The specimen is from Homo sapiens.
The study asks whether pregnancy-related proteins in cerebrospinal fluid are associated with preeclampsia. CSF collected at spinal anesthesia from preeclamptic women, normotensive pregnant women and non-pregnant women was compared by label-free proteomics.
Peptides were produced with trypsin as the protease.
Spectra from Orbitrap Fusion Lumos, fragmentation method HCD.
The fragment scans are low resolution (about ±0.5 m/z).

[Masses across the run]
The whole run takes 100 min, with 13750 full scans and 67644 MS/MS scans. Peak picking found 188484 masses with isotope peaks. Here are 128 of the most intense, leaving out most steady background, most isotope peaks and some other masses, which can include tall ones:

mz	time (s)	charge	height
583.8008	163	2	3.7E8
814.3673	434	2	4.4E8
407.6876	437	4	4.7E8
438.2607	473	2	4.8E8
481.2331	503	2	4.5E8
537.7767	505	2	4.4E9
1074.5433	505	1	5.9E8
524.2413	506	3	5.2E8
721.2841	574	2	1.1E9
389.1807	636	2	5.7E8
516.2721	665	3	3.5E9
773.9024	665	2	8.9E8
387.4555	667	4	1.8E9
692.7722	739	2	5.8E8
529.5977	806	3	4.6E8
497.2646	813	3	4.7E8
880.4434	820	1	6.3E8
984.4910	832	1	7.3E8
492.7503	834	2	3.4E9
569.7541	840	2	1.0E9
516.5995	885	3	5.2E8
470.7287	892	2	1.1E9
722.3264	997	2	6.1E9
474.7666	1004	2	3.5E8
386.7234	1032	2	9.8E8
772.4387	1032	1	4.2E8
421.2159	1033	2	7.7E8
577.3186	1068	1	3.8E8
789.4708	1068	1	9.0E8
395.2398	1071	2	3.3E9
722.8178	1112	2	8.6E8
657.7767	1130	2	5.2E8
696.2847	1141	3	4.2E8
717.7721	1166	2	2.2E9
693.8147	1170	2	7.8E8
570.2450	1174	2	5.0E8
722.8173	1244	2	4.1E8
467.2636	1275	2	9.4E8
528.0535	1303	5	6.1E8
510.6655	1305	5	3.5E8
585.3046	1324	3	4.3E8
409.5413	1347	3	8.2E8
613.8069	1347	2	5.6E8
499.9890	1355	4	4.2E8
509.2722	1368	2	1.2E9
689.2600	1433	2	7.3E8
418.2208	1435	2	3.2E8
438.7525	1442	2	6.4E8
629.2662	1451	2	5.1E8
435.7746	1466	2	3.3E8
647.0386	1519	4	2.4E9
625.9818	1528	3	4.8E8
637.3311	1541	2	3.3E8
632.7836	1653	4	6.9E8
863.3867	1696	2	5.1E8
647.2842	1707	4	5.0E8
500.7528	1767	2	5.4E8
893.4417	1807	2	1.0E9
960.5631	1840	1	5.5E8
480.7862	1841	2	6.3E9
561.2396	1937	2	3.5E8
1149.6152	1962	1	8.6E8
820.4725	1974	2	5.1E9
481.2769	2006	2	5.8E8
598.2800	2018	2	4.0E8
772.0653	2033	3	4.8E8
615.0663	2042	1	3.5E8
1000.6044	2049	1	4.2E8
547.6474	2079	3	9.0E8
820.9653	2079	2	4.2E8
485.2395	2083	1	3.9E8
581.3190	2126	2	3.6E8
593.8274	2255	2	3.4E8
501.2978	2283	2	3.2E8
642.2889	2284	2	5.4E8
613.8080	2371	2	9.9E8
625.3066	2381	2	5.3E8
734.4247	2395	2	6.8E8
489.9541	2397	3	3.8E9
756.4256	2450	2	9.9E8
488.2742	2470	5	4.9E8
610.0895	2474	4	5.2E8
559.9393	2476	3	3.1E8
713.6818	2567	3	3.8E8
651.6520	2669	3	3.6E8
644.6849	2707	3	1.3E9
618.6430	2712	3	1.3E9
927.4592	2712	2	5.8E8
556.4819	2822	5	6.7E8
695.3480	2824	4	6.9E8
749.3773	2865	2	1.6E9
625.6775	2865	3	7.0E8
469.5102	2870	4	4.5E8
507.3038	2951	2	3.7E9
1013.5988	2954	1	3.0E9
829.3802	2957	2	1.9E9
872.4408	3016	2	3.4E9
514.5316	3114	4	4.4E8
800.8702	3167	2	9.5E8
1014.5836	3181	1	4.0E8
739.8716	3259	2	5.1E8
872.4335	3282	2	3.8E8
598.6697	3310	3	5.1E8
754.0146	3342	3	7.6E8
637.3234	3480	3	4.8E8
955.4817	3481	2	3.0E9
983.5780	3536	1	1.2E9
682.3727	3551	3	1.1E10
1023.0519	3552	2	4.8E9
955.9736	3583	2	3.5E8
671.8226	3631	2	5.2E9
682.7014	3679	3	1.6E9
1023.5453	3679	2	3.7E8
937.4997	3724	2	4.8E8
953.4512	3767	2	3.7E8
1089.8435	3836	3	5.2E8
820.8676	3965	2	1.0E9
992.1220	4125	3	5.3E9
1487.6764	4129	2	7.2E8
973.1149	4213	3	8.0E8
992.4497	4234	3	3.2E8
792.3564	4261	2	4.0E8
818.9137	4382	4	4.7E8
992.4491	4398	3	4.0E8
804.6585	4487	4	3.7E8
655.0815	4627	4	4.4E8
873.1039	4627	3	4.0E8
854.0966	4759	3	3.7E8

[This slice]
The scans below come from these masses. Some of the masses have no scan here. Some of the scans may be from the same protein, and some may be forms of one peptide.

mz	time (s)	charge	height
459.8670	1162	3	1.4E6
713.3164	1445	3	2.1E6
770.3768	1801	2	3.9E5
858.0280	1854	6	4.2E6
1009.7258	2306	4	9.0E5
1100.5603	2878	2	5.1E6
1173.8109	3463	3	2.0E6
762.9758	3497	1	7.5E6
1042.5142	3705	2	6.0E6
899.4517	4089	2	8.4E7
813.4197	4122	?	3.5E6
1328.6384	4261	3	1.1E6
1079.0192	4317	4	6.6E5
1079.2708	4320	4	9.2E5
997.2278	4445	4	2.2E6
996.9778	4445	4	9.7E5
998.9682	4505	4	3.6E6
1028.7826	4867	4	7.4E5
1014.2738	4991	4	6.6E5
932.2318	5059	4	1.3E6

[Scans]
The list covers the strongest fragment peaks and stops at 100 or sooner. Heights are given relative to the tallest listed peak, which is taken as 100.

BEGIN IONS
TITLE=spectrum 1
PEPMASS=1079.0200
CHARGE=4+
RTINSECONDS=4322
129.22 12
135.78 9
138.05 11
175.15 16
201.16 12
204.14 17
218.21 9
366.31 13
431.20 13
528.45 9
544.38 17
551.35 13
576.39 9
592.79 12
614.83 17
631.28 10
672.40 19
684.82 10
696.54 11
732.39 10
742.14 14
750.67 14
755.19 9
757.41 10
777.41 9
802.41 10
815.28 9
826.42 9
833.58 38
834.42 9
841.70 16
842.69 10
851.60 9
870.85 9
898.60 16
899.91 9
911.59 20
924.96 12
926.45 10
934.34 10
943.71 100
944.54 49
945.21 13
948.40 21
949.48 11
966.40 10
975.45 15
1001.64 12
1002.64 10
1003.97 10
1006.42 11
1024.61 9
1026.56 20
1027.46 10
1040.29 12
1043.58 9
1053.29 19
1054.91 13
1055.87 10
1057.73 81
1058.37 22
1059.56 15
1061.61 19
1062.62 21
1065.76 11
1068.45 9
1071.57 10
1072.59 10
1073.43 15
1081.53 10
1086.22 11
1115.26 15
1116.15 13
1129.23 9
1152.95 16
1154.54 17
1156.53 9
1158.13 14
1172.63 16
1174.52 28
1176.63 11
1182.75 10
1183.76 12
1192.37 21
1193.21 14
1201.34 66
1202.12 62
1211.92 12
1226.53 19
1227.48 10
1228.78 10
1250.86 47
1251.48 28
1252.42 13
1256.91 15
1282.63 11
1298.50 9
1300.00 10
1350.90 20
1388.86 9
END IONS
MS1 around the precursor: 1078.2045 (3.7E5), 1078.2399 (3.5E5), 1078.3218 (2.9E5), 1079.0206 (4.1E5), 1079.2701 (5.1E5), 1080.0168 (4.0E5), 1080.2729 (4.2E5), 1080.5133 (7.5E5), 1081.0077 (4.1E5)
Fragment ions:
175.15 → y1
431.20 → y3
544.38 → y4
631.28 → y5
732.39 → y6
833.58 → y7
948.40 → y8
1061.61 → y9
1174.52 → y10
943.71 → y16^2
1057.73 → y18^2
1115.26 → y19^2
1172.63 → y20^2
1201.34 → y21^2
1250.86 → y22^2
1350.90 → y24^2
576.39 → b5
926.45 → b8
1154.54 → b10
201.16 → b2-18
834.42 → y7 13C
949.48 → y8 13C
First choice: MSDEIVHNLDGC(cam)EISLVGDDLDPERESLLLDTTSLQQR - very high, 99%

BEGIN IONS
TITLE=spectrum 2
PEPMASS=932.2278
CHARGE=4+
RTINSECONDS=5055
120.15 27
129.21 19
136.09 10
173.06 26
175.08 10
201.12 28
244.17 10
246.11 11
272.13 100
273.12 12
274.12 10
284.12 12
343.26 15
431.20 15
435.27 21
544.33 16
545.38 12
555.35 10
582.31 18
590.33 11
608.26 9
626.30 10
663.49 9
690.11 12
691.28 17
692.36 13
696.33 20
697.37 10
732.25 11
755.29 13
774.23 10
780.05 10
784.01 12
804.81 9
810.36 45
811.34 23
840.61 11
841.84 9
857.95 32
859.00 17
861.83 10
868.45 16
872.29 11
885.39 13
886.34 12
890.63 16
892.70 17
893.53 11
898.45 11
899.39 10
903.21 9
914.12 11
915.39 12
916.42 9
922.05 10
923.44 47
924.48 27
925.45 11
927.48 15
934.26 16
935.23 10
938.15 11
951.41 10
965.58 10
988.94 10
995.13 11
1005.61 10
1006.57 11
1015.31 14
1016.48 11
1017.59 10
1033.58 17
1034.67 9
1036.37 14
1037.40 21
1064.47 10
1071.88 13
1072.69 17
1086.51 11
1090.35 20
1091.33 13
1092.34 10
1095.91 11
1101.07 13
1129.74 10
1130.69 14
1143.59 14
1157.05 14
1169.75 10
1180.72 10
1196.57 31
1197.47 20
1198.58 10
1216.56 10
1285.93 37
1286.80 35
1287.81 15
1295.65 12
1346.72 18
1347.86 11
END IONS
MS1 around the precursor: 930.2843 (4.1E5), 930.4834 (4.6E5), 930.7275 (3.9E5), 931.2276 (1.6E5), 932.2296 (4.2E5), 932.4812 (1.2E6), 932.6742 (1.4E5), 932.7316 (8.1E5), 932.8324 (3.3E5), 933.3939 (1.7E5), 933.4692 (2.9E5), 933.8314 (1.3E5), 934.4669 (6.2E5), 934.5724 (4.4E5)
Fragment ions:
175.08 → y1
435.27 → y3
582.31 → y4
696.33 → y5
810.36 → y6
923.44 → y7
1196.57 → y9
1295.65 → y10
201.12 → b2
343.26 → b4
626.30 → b7
1033.58 → b10
1130.69 → b11
868.45 → b9-18
244.17 → a3
1005.61 → a10
272.13 → y2 or b3
120.15 → imm F
136.09 → imm Y
697.37 → y5 13C
811.34 → y6 13C
924.48 → y7 13C
1034.67 → b10 13C
1197.47 → y9 13C
First choice: TVAAPSVFIFPPSDEQ(deam)LKSGTASVVC(cam)LLNNFYPR - low, 45% or TVAAPSVFIFPPSDEQLKSGTASVVC(cam)LLNNFYPR with an M+1 precursor - low, 40%
Deamidation and a 13C precursor both add about 1 Da.

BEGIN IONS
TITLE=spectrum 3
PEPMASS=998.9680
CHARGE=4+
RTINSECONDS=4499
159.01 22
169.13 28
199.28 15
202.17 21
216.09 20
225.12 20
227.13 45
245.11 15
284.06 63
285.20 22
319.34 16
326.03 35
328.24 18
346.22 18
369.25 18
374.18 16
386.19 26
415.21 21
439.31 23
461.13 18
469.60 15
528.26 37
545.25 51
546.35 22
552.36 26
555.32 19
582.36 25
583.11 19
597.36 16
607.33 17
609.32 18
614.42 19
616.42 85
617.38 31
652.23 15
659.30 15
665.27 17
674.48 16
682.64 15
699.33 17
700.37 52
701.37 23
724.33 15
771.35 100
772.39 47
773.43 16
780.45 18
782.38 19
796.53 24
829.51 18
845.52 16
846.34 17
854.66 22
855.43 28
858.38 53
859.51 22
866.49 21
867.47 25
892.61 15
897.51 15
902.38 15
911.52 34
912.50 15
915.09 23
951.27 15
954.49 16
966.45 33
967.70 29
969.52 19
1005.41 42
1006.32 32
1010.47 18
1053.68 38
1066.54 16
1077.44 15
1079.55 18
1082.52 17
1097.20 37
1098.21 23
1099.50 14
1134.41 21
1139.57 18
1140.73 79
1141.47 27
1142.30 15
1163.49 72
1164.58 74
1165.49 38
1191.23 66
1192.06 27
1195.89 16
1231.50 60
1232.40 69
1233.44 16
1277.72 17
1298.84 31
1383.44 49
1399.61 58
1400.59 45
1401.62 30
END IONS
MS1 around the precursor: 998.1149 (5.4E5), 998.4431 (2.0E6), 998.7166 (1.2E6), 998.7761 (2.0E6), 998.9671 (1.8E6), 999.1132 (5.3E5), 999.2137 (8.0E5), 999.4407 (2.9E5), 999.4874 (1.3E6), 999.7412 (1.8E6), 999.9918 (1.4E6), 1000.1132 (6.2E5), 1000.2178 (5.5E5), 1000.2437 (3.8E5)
Fragment ions:
545.25 → y5
771.35 → y7
386.19 → y7^2
858.38 → y8
1005.41 → y9
1134.41 → y10
1231.50 → y11
616.42 → y11^2
1399.61 → y13
700.37 → y13^2
780.45 → b7
966.45 → b8
1383.44 → b13
911.52 → b17^2
528.26 → y5-17
159.01 → imm W
546.35 → y5 13C
772.39 → y7 13C
859.51 → y8 13C
1006.32 → y9 13C
1400.59 → y13 13C
First choice: LHDNQN(deam)GWSGDSAPVELILSDETLPAPEFSPEPESGR with an M+1 precursor - low, 55% or LHDN(deam)QNGWSGDSAPVELILSDETLPAPEFSPEPESGR with an M+1 precursor - very low, 30%

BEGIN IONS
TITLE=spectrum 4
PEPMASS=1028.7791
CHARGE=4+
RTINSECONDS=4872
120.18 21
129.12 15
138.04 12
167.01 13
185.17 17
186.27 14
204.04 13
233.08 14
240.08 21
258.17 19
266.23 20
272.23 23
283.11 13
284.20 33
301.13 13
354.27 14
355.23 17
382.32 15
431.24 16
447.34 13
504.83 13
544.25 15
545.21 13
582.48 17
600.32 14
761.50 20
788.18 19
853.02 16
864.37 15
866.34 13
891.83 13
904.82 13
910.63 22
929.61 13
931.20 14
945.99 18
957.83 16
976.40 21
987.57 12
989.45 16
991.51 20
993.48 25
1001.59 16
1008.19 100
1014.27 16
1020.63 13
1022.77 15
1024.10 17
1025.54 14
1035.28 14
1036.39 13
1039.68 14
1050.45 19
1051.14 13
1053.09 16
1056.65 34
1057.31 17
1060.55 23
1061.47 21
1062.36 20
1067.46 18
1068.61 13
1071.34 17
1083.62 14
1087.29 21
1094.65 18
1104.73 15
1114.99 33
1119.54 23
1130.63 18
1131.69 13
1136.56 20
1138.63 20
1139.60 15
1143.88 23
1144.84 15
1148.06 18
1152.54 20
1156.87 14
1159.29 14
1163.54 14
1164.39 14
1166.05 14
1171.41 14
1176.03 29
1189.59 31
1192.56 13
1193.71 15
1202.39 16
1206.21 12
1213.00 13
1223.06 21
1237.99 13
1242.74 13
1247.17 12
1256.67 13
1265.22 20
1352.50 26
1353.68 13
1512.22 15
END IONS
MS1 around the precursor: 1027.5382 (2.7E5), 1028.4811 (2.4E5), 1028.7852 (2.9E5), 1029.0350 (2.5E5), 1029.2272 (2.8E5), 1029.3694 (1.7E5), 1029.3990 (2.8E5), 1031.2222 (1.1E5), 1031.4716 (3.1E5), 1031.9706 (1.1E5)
Fragment ions: -
First choice: no confident match

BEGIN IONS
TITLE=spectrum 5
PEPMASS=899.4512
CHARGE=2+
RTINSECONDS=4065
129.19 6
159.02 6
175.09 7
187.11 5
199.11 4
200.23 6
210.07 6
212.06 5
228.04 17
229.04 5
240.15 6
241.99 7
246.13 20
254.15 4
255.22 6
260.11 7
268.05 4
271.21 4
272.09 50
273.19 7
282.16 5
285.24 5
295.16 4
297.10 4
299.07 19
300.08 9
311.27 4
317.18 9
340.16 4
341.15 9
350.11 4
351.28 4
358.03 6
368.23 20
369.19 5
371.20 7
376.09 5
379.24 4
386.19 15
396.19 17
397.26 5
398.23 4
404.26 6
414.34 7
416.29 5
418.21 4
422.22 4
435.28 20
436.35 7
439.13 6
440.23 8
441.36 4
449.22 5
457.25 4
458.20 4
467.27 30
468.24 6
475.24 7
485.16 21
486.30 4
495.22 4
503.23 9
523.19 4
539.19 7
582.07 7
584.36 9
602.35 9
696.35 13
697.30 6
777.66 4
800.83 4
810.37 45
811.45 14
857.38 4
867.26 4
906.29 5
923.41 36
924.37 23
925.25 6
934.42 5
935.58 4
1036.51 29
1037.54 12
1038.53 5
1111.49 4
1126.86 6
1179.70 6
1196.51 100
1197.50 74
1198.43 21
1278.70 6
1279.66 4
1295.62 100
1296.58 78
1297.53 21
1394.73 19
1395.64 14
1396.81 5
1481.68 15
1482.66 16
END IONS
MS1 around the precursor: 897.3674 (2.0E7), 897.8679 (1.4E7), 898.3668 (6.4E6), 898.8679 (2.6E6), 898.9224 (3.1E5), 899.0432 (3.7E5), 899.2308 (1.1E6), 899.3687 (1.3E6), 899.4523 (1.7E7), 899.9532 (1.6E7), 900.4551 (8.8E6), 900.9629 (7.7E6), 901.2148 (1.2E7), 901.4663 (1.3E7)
Fragment ions:
175.09 → y1
272.09 → y2
435.28 → y3
696.35 → y5
810.37 → y6
923.41 → y7
1036.51 → y8
1196.51 → y9
1295.62 → y10
1394.73 → y11
1481.68 → y12
246.13 → b3
317.18 → b4
404.26 → b5
503.23 → b6
602.35 → b7
254.15 → y2-18
418.21 → y3-17
228.04 → b3-18
299.07 → b4-18
386.19 → b5-18
485.16 → b6-18
584.36 → b7-18
857.38 → b9-18
376.09 → a5
475.24 → a6
436.35 → y3 13C
486.30 → b6-18 13C
697.30 → y5 13C
811.45 → y6 13C
924.37 → y7 13C
1037.54 → y8 13C
1197.50 → y9 13C
1296.58 → y10 13C
1395.64 → y11 13C
1482.66 → y12 13C
First choice: SGTASVVC(cam)LLNNFYPR - very high, 99%

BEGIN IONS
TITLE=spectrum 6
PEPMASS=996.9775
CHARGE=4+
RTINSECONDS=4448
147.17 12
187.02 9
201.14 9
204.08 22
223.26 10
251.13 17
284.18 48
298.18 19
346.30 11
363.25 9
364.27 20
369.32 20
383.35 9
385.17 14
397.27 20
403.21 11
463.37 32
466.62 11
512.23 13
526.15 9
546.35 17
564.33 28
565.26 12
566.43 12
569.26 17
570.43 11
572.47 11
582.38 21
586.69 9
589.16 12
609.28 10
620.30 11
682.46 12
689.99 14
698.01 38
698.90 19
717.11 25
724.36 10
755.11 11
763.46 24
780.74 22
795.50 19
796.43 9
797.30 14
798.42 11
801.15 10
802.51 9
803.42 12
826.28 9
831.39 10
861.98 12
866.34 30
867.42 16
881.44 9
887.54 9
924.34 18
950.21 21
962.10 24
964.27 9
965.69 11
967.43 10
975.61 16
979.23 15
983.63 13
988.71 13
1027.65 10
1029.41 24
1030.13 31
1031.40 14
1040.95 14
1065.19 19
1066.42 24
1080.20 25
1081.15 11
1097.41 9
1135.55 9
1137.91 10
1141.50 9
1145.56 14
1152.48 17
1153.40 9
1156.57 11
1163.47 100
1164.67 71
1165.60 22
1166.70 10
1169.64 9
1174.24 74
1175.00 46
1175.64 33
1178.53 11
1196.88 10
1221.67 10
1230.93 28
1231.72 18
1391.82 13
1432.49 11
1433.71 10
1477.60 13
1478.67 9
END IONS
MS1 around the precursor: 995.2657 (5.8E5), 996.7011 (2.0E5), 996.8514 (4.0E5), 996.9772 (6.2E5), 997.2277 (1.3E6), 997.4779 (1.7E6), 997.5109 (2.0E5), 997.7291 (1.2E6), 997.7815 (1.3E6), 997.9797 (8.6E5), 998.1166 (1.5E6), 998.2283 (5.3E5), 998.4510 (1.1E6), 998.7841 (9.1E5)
Fragment ions:
147.17 → y1
950.21 → y7
1178.53 → y9
1030.13 → y17^2
1174.24 → y20^2
251.13 → b2
364.27 → b3
463.37 → b4
564.33 → b5
403.21 → b8^2
964.27 → b18^2
1175.64 → b32^3
346.30 → b3-18
546.35 → b5-18
565.26 → b5 13C
First choice: HLIVTPSGC(cam)GEQNMIGMTPTVIAVHYLDETEQ(deam)WEK - very low, 30% or HLIVTPSGC(cam)GEQ(deam)NMIGMTPTVIAVHYLDETEQWEK - very low, 15% or HLIVTPSGC(cam)GEQN(deam)MIGMTPTVIAVHYLDETEQWEK - very low, 15%
The fragments leave the site open.

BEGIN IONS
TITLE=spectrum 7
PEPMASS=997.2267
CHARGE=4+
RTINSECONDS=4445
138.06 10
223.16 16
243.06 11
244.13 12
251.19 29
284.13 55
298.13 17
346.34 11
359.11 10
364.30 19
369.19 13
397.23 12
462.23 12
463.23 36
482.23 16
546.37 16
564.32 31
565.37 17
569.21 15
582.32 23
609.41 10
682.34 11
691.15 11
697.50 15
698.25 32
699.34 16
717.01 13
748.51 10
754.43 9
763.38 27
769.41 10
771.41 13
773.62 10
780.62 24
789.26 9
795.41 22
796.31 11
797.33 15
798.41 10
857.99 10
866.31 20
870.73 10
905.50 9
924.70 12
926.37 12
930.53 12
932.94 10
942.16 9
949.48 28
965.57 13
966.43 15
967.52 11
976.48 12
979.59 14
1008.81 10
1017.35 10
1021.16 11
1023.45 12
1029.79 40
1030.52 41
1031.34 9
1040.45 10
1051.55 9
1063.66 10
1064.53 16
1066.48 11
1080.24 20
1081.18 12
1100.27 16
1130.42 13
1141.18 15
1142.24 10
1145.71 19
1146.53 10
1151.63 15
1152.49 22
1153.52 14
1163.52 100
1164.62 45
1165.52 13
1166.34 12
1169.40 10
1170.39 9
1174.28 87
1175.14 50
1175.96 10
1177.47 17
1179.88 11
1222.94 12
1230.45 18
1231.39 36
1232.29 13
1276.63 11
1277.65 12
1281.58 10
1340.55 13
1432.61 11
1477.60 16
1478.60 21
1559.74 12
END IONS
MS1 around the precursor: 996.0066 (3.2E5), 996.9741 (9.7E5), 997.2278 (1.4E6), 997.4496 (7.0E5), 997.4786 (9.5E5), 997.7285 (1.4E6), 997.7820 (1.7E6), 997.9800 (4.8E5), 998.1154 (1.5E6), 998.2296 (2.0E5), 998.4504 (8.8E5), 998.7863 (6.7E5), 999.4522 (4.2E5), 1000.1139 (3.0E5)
Fragment ions:
462.23 → y3
949.48 → y7
1064.53 → y8
1177.47 → y9
1340.55 → y10
1477.60 → y11
930.53 → y15^2
1029.79 → y17^2
1080.24 → y18^2
1145.71 → y19^2
1174.28 → y20^2
251.19 → b2
364.30 → b3
463.23 → b4
564.32 → b5
748.51 → b7
965.57 → b9
1151.63 → b11
698.25 → b13^2
763.38 → b14^2
1063.66 → b20^2
1559.74 → y12-17
546.37 → b5-18
223.16 → a2
First choice: HLIVTPSGC(cam)GEQN(deam)MIGMTPTVIAVHYLDETEQWEK with an M+1 precursor - moderate, 70% or HLIVTPSGC(cam)GEQ(deam)NMIGMTPTVIAVHYLDETEQWEK with an M+1 precursor - very low, 20%

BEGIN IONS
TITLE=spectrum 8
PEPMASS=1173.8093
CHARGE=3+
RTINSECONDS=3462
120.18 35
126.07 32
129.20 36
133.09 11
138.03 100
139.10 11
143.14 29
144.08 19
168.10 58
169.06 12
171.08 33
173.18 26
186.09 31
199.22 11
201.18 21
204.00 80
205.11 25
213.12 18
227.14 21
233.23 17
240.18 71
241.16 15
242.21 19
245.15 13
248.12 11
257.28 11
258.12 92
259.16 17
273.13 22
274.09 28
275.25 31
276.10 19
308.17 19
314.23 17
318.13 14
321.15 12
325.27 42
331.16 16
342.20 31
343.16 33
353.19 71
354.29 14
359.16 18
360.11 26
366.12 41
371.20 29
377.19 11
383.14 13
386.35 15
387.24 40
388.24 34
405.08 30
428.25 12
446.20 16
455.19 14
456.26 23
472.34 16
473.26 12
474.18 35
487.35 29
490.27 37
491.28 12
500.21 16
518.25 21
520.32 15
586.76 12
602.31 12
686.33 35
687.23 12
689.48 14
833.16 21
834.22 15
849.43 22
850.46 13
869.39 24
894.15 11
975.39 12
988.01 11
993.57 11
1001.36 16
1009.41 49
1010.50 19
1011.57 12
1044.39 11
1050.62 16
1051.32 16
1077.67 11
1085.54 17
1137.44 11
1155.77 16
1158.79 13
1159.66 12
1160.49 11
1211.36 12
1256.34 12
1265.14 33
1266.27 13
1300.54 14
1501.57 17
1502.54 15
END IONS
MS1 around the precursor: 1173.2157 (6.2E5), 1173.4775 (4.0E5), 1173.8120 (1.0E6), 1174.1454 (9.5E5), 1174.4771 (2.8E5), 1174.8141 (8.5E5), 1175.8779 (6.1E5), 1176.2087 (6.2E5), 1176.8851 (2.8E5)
Fragment ions:
275.25 → y2
138.03 → y2^2
388.24 → y3
487.35 → y4
602.31 → y5
689.48 → y6
849.43 → y7
1009.41 → y8
586.76 → y9^2
1300.54 → y10
1001.36 → y24^3
171.08 → b2
258.12 → b3
371.20 → b4
518.25 → b5
353.19 → b4-18
500.21 → b5-18
143.14 → a2
343.16 → a4
490.27 → a5
120.18 → imm F
354.29 → b4-18 13C
850.46 → y7 13C
1010.50 → y8 13C
First choice: GLSLFPESC(cam)PDFC(cam)C(cam)GTC(cam)DDQYC(cam)C(cam)SDVLKK with an M+1 precursor - low, 55% or GLSLFPESC(cam)PDFC(cam)C(cam)GTC(cam)DDQ(deam)YC(cam)C(cam)SDVLKK - very low, 25%
Deamidation and a 13C precursor both add about 1 Da.

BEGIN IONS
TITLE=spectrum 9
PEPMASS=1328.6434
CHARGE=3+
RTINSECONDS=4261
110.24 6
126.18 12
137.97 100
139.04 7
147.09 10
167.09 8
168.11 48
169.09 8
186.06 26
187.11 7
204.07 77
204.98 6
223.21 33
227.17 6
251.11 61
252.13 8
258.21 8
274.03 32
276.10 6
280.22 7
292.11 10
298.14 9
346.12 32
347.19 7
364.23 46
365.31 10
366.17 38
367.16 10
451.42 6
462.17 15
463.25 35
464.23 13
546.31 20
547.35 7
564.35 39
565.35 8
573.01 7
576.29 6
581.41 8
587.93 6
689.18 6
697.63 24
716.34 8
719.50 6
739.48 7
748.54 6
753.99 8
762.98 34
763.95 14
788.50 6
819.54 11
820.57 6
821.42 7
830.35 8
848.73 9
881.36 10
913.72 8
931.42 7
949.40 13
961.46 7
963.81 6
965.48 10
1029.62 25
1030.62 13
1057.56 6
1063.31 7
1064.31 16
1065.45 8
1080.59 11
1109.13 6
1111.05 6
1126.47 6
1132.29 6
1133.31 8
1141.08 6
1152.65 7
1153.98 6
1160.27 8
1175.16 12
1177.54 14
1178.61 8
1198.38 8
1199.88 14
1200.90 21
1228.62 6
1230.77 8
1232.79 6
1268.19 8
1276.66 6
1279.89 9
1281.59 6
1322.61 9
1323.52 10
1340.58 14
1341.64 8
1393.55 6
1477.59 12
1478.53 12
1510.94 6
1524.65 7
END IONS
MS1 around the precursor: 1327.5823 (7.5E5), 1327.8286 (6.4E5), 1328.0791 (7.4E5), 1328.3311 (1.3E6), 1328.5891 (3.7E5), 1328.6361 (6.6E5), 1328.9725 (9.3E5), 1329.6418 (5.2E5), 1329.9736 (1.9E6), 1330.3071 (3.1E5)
Fragment ions:
147.09 → y1
276.10 → y2
462.17 → y3
949.40 → y7
1064.31 → y8
1177.54 → y9
1340.58 → y10
1477.59 → y11
739.48 → y11^2
1029.62 → y17^2
1230.77 → y21^2
251.11 → b2
126.18 → b2^2
364.23 → b3
463.25 → b4
564.35 → b5
748.54 → b7
965.48 → b9
576.29 → b11^2
1393.55 → b13
697.63 → b13^2
1524.65 → b14
762.98 → b14^2
819.54 → b15^2
1279.89 → b34^3
258.21 → y2-18
931.42 → y7-18
1323.52 → y10-17
346.12 → b3-18
546.31 → b5-18
1160.27 → b22-18^2
223.21 → a2
365.31 → b3 13C
464.23 → b4 13C
547.35 → b5-18 13C
565.35 → b5 13C
1065.45 → y8 13C
1178.61 → y9 13C
1341.64 → y10 13C
1478.53 → y11 13C
First choice: HLIVTPSGC(cam)GEQNMIGMTPTVIAVHYLDETEQWEK - very high, 99%

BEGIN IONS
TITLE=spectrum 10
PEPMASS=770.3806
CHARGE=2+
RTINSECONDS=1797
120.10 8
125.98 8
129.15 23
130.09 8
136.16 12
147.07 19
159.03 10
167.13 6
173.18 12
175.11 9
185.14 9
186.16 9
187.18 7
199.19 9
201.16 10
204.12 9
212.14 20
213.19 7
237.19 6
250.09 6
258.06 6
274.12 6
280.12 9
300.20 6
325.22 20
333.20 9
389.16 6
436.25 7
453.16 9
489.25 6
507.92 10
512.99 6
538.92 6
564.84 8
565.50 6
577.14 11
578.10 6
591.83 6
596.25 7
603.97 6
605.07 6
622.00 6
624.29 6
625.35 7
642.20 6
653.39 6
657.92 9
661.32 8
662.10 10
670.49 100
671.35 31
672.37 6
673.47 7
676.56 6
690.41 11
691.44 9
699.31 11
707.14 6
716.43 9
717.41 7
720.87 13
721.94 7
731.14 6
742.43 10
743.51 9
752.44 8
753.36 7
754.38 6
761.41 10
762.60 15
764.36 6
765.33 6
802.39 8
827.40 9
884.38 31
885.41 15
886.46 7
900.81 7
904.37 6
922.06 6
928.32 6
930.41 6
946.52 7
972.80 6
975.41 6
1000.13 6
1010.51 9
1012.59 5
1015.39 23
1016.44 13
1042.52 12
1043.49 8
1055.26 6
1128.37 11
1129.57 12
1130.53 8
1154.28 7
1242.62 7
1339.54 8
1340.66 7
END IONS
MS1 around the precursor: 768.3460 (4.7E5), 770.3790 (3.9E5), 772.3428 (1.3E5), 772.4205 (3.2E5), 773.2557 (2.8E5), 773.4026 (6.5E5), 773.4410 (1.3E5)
Fragment ions:
175.11 → y1
577.14 → y5
690.41 → y6
827.40 → y7
884.38 → y8
1015.39 → y9
1128.37 → y10
564.84 → y10^2
1242.62 → y11
1339.54 → y12
670.49 → y12^2
720.87 → y13^2
201.16 → b2
280.12 → b3-18
946.52 → b9-17
173.18 → a2
761.41 → parent-18^2
885.41 → y8 13C
1016.44 → y9 13C
1340.66 → y12 13C
First choice: VTPNLMGHLCGNQR - very high, 99%

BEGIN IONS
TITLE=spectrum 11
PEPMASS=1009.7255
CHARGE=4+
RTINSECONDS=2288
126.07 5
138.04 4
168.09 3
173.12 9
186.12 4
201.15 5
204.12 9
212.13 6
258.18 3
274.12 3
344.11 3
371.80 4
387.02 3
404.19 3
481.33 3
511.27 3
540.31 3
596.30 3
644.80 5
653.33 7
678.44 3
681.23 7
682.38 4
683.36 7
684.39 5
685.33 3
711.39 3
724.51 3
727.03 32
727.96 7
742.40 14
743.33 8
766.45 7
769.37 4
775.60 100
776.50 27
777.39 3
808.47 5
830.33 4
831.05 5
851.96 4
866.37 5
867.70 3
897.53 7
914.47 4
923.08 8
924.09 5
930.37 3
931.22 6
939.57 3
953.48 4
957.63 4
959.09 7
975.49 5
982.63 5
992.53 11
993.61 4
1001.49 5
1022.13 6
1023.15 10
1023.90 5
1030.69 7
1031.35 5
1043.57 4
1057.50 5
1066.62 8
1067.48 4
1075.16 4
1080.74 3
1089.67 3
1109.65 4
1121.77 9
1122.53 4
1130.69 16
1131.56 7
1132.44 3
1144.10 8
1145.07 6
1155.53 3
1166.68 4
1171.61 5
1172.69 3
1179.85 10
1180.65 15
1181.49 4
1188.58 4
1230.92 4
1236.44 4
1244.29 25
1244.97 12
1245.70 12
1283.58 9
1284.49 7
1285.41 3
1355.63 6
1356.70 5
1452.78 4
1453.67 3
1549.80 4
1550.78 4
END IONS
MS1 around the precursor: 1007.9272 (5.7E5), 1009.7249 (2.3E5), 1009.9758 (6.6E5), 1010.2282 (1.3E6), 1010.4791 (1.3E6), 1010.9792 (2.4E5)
Fragment ions:
404.19 → y3
742.40 → y6
914.47 → y8
1043.57 → y9
1171.61 → y10
1355.63 → y12
1452.78 → y13
727.03 → y13^2
1549.80 → y14
775.60 → y14^2
201.15 → b2
681.23 → b6
959.09 → b18^2
1023.15 → b19^2
1066.62 → b20^2
1130.69 → b21^2
1179.85 → b22^2
1244.29 → b23^2
258.18 → y2-18
1121.77 → b21-18^2
1283.58 → b24-18^2
173.12 → a2
682.38 → b6 13C
743.33 → y6 13C
1172.69 → y10 13C
1356.70 → y12 13C
1453.67 → y13 13C
1550.78 → y14 13C
First choice: SLPMDHPDSSQHGPPFEGQSQVQPPPSQEATPLQQEK - very high, 99%

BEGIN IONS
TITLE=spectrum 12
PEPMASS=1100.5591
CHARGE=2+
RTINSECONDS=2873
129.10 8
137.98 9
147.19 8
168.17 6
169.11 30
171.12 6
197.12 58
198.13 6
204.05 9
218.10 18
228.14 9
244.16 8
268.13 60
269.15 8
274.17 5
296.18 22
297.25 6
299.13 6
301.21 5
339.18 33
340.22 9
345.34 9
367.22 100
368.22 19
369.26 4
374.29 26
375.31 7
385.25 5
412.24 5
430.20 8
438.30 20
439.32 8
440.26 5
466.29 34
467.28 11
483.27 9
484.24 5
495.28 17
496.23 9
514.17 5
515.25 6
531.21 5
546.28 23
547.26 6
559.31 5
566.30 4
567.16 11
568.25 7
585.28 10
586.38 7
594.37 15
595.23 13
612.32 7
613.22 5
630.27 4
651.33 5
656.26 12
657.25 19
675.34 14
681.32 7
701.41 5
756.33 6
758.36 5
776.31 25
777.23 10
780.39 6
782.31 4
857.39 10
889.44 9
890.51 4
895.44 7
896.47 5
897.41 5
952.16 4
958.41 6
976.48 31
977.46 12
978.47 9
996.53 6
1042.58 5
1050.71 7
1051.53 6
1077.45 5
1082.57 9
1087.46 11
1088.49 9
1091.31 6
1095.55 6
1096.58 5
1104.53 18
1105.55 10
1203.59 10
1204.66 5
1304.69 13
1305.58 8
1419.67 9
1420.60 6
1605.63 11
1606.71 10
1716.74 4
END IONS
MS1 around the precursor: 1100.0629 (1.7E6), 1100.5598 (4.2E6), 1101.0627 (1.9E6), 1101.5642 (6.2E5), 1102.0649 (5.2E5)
Fragment ions:
147.19 → y1
218.10 → y2
374.29 → y4
546.28 → y6
675.34 → y7
776.31 → y8
889.44 → y9
976.48 → y10
1104.53 → y11
1203.59 → y12
1304.69 → y13
1419.67 → y14
1605.63 → y16
1050.71 → y21^2
197.12 → b2
296.18 → b3
367.22 → b4
466.29 → b5
594.37 → b6
651.33 → b7
780.39 → b8
895.44 → b9
996.53 → b10
1095.55 → b11
129.10 → y1-18
299.13 → y3-18
657.25 → y7-18
758.36 → y8-18
958.41 → y10-18
1087.46 → y11-17
1716.74 → y17-17
1077.45 → b11-18
169.11 → a2
268.13 → a3
339.18 → a4
438.30 → a5
566.30 → a6
368.22 → b4 13C
375.31 → y4 13C
467.28 → b5 13C
547.26 → y6 13C
777.23 → y8 13C
890.51 → y9 13C
896.47 → b9 13C
977.46 → y10 13C
1088.49 → y11-17 13C
1096.58 → b11 13C
1105.55 → y11 13C
1204.66 → y12 13C
1305.58 → y13 13C
1420.60 → y14 13C
1606.71 → y16 13C
First choice: VPVAVQGEDTVQSLTQ(deam)GDGVAK with an M+1 precursor - high, 90%

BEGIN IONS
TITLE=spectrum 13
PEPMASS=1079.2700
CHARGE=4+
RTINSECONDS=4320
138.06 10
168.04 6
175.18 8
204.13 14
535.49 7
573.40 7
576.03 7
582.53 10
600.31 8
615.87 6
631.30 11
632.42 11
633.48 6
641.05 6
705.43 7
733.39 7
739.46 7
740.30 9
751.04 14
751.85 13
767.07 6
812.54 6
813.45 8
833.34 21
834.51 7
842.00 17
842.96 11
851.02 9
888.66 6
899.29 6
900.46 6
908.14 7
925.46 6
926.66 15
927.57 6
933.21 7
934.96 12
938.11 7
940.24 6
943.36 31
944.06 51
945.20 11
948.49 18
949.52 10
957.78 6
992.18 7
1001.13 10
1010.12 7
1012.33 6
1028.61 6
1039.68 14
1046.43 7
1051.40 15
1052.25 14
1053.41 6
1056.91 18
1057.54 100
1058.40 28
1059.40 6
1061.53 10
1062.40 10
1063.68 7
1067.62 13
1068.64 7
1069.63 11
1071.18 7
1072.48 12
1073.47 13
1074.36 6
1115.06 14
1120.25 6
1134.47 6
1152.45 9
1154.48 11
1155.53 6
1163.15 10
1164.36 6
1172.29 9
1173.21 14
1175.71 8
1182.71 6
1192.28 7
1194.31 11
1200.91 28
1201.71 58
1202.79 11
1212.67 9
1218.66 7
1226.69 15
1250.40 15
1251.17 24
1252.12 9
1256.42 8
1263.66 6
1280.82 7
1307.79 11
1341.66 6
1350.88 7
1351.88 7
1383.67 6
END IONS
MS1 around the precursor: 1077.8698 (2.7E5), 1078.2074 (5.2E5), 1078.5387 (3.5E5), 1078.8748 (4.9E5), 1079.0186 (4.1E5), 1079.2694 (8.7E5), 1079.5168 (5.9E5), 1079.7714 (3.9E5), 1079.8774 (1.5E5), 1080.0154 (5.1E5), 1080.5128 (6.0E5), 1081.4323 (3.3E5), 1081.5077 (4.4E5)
Fragment ions:
175.18 → y1
631.30 → y5
833.34 → y7
948.49 → y8
1061.53 → y9
943.36 → y16^2
1001.13 → y17^2
1057.54 → y18^2
1115.06 → y19^2
1350.88 → y24^2
812.54 → b7
926.66 → b8
1039.68 → b9
1154.48 → b10
751.04 → b13^2
851.02 → b15^2
834.51 → y7 13C
927.57 → b8 13C
949.52 → y8 13C
1155.53 → b10 13C
First choice: MSDEIVHNLDGC(cam)EISLVGDDLDPERESLLLDTTSLQQR with an M+1 precursor - high, 85%

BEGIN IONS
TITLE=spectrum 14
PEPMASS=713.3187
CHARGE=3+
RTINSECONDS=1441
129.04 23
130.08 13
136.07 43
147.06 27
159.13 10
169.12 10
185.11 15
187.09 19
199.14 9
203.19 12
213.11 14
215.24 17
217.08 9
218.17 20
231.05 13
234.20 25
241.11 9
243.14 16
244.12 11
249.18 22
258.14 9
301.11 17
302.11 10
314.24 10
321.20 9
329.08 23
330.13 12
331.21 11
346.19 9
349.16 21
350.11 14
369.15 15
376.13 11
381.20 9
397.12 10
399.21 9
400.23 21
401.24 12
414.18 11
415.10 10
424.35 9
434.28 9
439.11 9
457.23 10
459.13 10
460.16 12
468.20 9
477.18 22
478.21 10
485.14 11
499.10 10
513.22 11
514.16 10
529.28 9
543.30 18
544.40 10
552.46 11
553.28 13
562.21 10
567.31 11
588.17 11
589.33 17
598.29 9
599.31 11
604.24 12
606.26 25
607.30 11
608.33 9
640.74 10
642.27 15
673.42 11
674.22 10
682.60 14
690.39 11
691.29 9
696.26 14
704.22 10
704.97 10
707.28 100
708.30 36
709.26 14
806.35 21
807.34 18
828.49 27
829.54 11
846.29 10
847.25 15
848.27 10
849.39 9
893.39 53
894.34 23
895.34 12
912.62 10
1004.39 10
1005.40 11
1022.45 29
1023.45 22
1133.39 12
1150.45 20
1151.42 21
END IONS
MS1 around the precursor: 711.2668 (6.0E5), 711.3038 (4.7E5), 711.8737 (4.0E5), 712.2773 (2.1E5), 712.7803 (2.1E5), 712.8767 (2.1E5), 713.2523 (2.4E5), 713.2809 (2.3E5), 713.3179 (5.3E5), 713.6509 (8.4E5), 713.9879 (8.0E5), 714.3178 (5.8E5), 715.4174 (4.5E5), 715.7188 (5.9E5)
Fragment ions:
147.06 → y1
234.20 → y2
349.16 → y3
477.18 → y4
606.26 → y5
707.28 → y6
806.35 → y7
893.39 → y8
1022.45 → y9
1150.45 → y10
329.08 → b3
400.23 → b4
513.22 → b5
642.27 → b6
129.04 → y1-18
217.08 → y2-17
460.16 → y4-17
1004.39 → y9-18
1005.40 → y9-17
187.09 → a2
301.11 → a3
607.30 → y5 13C
708.30 → y6 13C
894.34 → y8 13C
1023.45 → y9 13C
First choice: VDNALQ(deam)SGN(deam)SQESVTEQDSK - very low, 20% or VDNALQ(deam)SGNSQ(deam)ESVTEQDSK - very low, 15% or VDN(deam)ALQSGN(deam)SQESVTEQDSK - very low, 15% or VDNALQ(deam)SGNSQESVTEQDSK with an M+1 precursor - very low, 15%

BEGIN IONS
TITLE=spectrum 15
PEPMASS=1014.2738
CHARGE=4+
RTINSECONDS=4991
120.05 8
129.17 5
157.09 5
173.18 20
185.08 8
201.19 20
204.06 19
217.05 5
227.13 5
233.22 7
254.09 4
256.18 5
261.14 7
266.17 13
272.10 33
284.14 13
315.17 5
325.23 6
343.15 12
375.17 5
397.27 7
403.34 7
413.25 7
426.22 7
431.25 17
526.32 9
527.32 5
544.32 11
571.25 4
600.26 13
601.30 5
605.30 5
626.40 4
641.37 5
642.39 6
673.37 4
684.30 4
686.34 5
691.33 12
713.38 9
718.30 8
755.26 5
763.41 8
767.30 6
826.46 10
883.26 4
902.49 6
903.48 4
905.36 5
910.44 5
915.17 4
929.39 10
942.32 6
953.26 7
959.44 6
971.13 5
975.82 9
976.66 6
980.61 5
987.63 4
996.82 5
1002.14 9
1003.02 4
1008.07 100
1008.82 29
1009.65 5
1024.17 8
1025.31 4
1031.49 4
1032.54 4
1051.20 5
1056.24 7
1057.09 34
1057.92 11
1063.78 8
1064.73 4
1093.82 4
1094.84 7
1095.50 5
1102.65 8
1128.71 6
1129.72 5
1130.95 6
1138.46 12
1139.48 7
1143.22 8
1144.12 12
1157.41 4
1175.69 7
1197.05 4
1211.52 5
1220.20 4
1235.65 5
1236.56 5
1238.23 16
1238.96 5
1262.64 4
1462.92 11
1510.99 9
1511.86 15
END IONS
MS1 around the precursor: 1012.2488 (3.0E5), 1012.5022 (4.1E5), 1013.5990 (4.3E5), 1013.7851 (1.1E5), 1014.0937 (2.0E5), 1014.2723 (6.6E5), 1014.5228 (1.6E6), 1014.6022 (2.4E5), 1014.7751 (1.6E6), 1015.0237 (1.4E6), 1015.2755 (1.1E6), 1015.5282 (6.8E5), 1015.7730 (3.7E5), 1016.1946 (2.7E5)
Fragment ions:
600.26 → y5
763.41 → y6
910.44 → y7
1138.46 → y9
1063.78 → y19^2
1510.99 → y27^2
1143.22 → y30^3
272.10 → b3
343.15 → b4
1008.07 → b19^2
254.09 → b3-18
325.23 → b4-18
315.17 → a4
1102.65 → a11
120.05 → imm F
601.30 → y5 13C
1139.48 → y9 13C
First choice: TVAAPSVFIFPPSDEQLKSGTASVVC(cam)LLNNFYPREAK with an M+1 precursor - moderate, 65% or TVAAPSVFIFPPSDEQ(deam)LKSGTASVVC(cam)LLNNFYPREAK - very low, 15%
Deamidation and a 13C precursor both add about 1 Da.

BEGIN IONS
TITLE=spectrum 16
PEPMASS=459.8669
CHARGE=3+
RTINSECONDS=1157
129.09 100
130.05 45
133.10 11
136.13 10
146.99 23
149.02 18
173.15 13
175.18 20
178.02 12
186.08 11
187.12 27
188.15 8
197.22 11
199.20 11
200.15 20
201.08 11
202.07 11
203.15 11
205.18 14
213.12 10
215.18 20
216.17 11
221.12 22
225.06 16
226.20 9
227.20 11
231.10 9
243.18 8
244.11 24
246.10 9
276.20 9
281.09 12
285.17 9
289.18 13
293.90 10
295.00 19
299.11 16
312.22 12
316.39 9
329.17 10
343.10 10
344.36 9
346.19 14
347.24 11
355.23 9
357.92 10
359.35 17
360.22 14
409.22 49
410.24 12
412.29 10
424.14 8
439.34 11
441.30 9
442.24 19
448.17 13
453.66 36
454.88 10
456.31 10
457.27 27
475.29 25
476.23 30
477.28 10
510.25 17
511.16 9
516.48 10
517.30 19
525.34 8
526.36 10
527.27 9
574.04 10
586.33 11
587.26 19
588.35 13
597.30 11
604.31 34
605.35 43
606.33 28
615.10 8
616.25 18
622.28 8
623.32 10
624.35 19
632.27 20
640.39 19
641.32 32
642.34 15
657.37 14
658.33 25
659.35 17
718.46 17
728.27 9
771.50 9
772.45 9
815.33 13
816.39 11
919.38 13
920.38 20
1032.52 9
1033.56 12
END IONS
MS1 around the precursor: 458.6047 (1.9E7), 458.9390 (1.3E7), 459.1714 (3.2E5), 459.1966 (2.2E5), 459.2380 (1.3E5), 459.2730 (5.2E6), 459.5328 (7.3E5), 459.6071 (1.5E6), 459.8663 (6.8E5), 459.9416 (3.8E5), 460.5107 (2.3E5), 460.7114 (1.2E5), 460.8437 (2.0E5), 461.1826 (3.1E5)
Fragment ions:
175.18 → y1
346.19 → y3
475.29 → y4
604.31 → y5
453.66 → y8^2
1033.56 → y10
1032.52 → b10
574.04 → b11^2
641.32 → b7-18
642.34 → b7-18 13C
First choice: DTQAGSVDEENGR - very high, 98%

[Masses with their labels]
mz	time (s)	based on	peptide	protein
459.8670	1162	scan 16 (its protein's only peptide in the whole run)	DTQAGSVDEENGR	ASH2L (rests on one peptide)
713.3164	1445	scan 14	VDNALQ(deam)SGN(deam)SQESVTEQDSK (only a guess)	Immunoglobulin kappa light chain (P0DOX7) (or a close relative), if the peptide is right
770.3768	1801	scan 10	VTPNLMGHLCGNQR	ECM1
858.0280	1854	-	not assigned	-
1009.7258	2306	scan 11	SLPMDHPDSSQHGPPFEGQSQVQPPPSQEATPLQQEK	ECM1
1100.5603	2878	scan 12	VPVAVQGEDTVQSLTQ(deam)GDGVAK with an M+1 precursor	C3
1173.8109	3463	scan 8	GLSLFPESC(cam)PDFC(cam)C(cam)GTC(cam)DDQYC(cam)C(cam)SDVLKK with an M+1 precursor (uncertain)	SHISA5, if the peptide is right
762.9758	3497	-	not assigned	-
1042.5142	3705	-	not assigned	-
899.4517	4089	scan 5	SGTASVVC(cam)LLNNFYPR	Immunoglobulin kappa light chain (P0DOX7) (or a close relative)
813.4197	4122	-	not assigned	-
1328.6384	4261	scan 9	HLIVTPSGC(cam)GEQNMIGMTPTVIAVHYLDETEQWEK	C3
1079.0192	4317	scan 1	MSDEIVHNLDGC(cam)EISLVGDDLDPERESLLLDTTSLQQR	CLSTN3
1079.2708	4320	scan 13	MSDEIVHNLDGC(cam)EISLVGDDLDPERESLLLDTTSLQQR with an M+1 precursor	CLSTN3
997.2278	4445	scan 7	HLIVTPSGC(cam)GEQN(deam)MIGMTPTVIAVHYLDETEQWEK with an M+1 precursor (uncertain)	C3
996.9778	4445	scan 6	HLIVTPSGC(cam)GEQNMIGMTPTVIAVHYLDETEQ(deam)WEK (only a guess)	C3, if the peptide is right
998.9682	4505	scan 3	LHDNQN(deam)GWSGDSAPVELILSDETLPAPEFSPEPESGR with an M+1 precursor (uncertain)	A1BG
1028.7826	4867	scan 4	not assigned	-
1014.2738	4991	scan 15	TVAAPSVFIFPPSDEQLKSGTASVVC(cam)LLNNFYPREAK with an M+1 precursor (uncertain)	Immunoglobulin kappa light chain (P0DOX7) (or a close relative), if the peptide is right
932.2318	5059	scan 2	TVAAPSVFIFPPSDEQ(deam)LKSGTASVVC(cam)LLNNFYPR (uncertain)	Immunoglobulin kappa light chain (P0DOX7) (or a close relative)

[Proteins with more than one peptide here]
- Scans 2 and 5: 2 peptides of Immunoglobulin kappa light chain (P0DOX7). These scans cover residues 109-142 of its 214 residues. Each could also come from a close relative. Scans 14 and 15 may belong here too.
- Scans 7, 9 and 12: 2 peptides of Complement C3 (C3, P01024). These scans cover residues 387-408 and 1002-1036 of its 1663 residues. Scan 6 may belong here too.
- Scans 10 and 11: 2 peptides of Extracellular matrix protein 1 (ECM1, Q16610). These scans cover residues 54-90 and 417-430 of its 540 residues.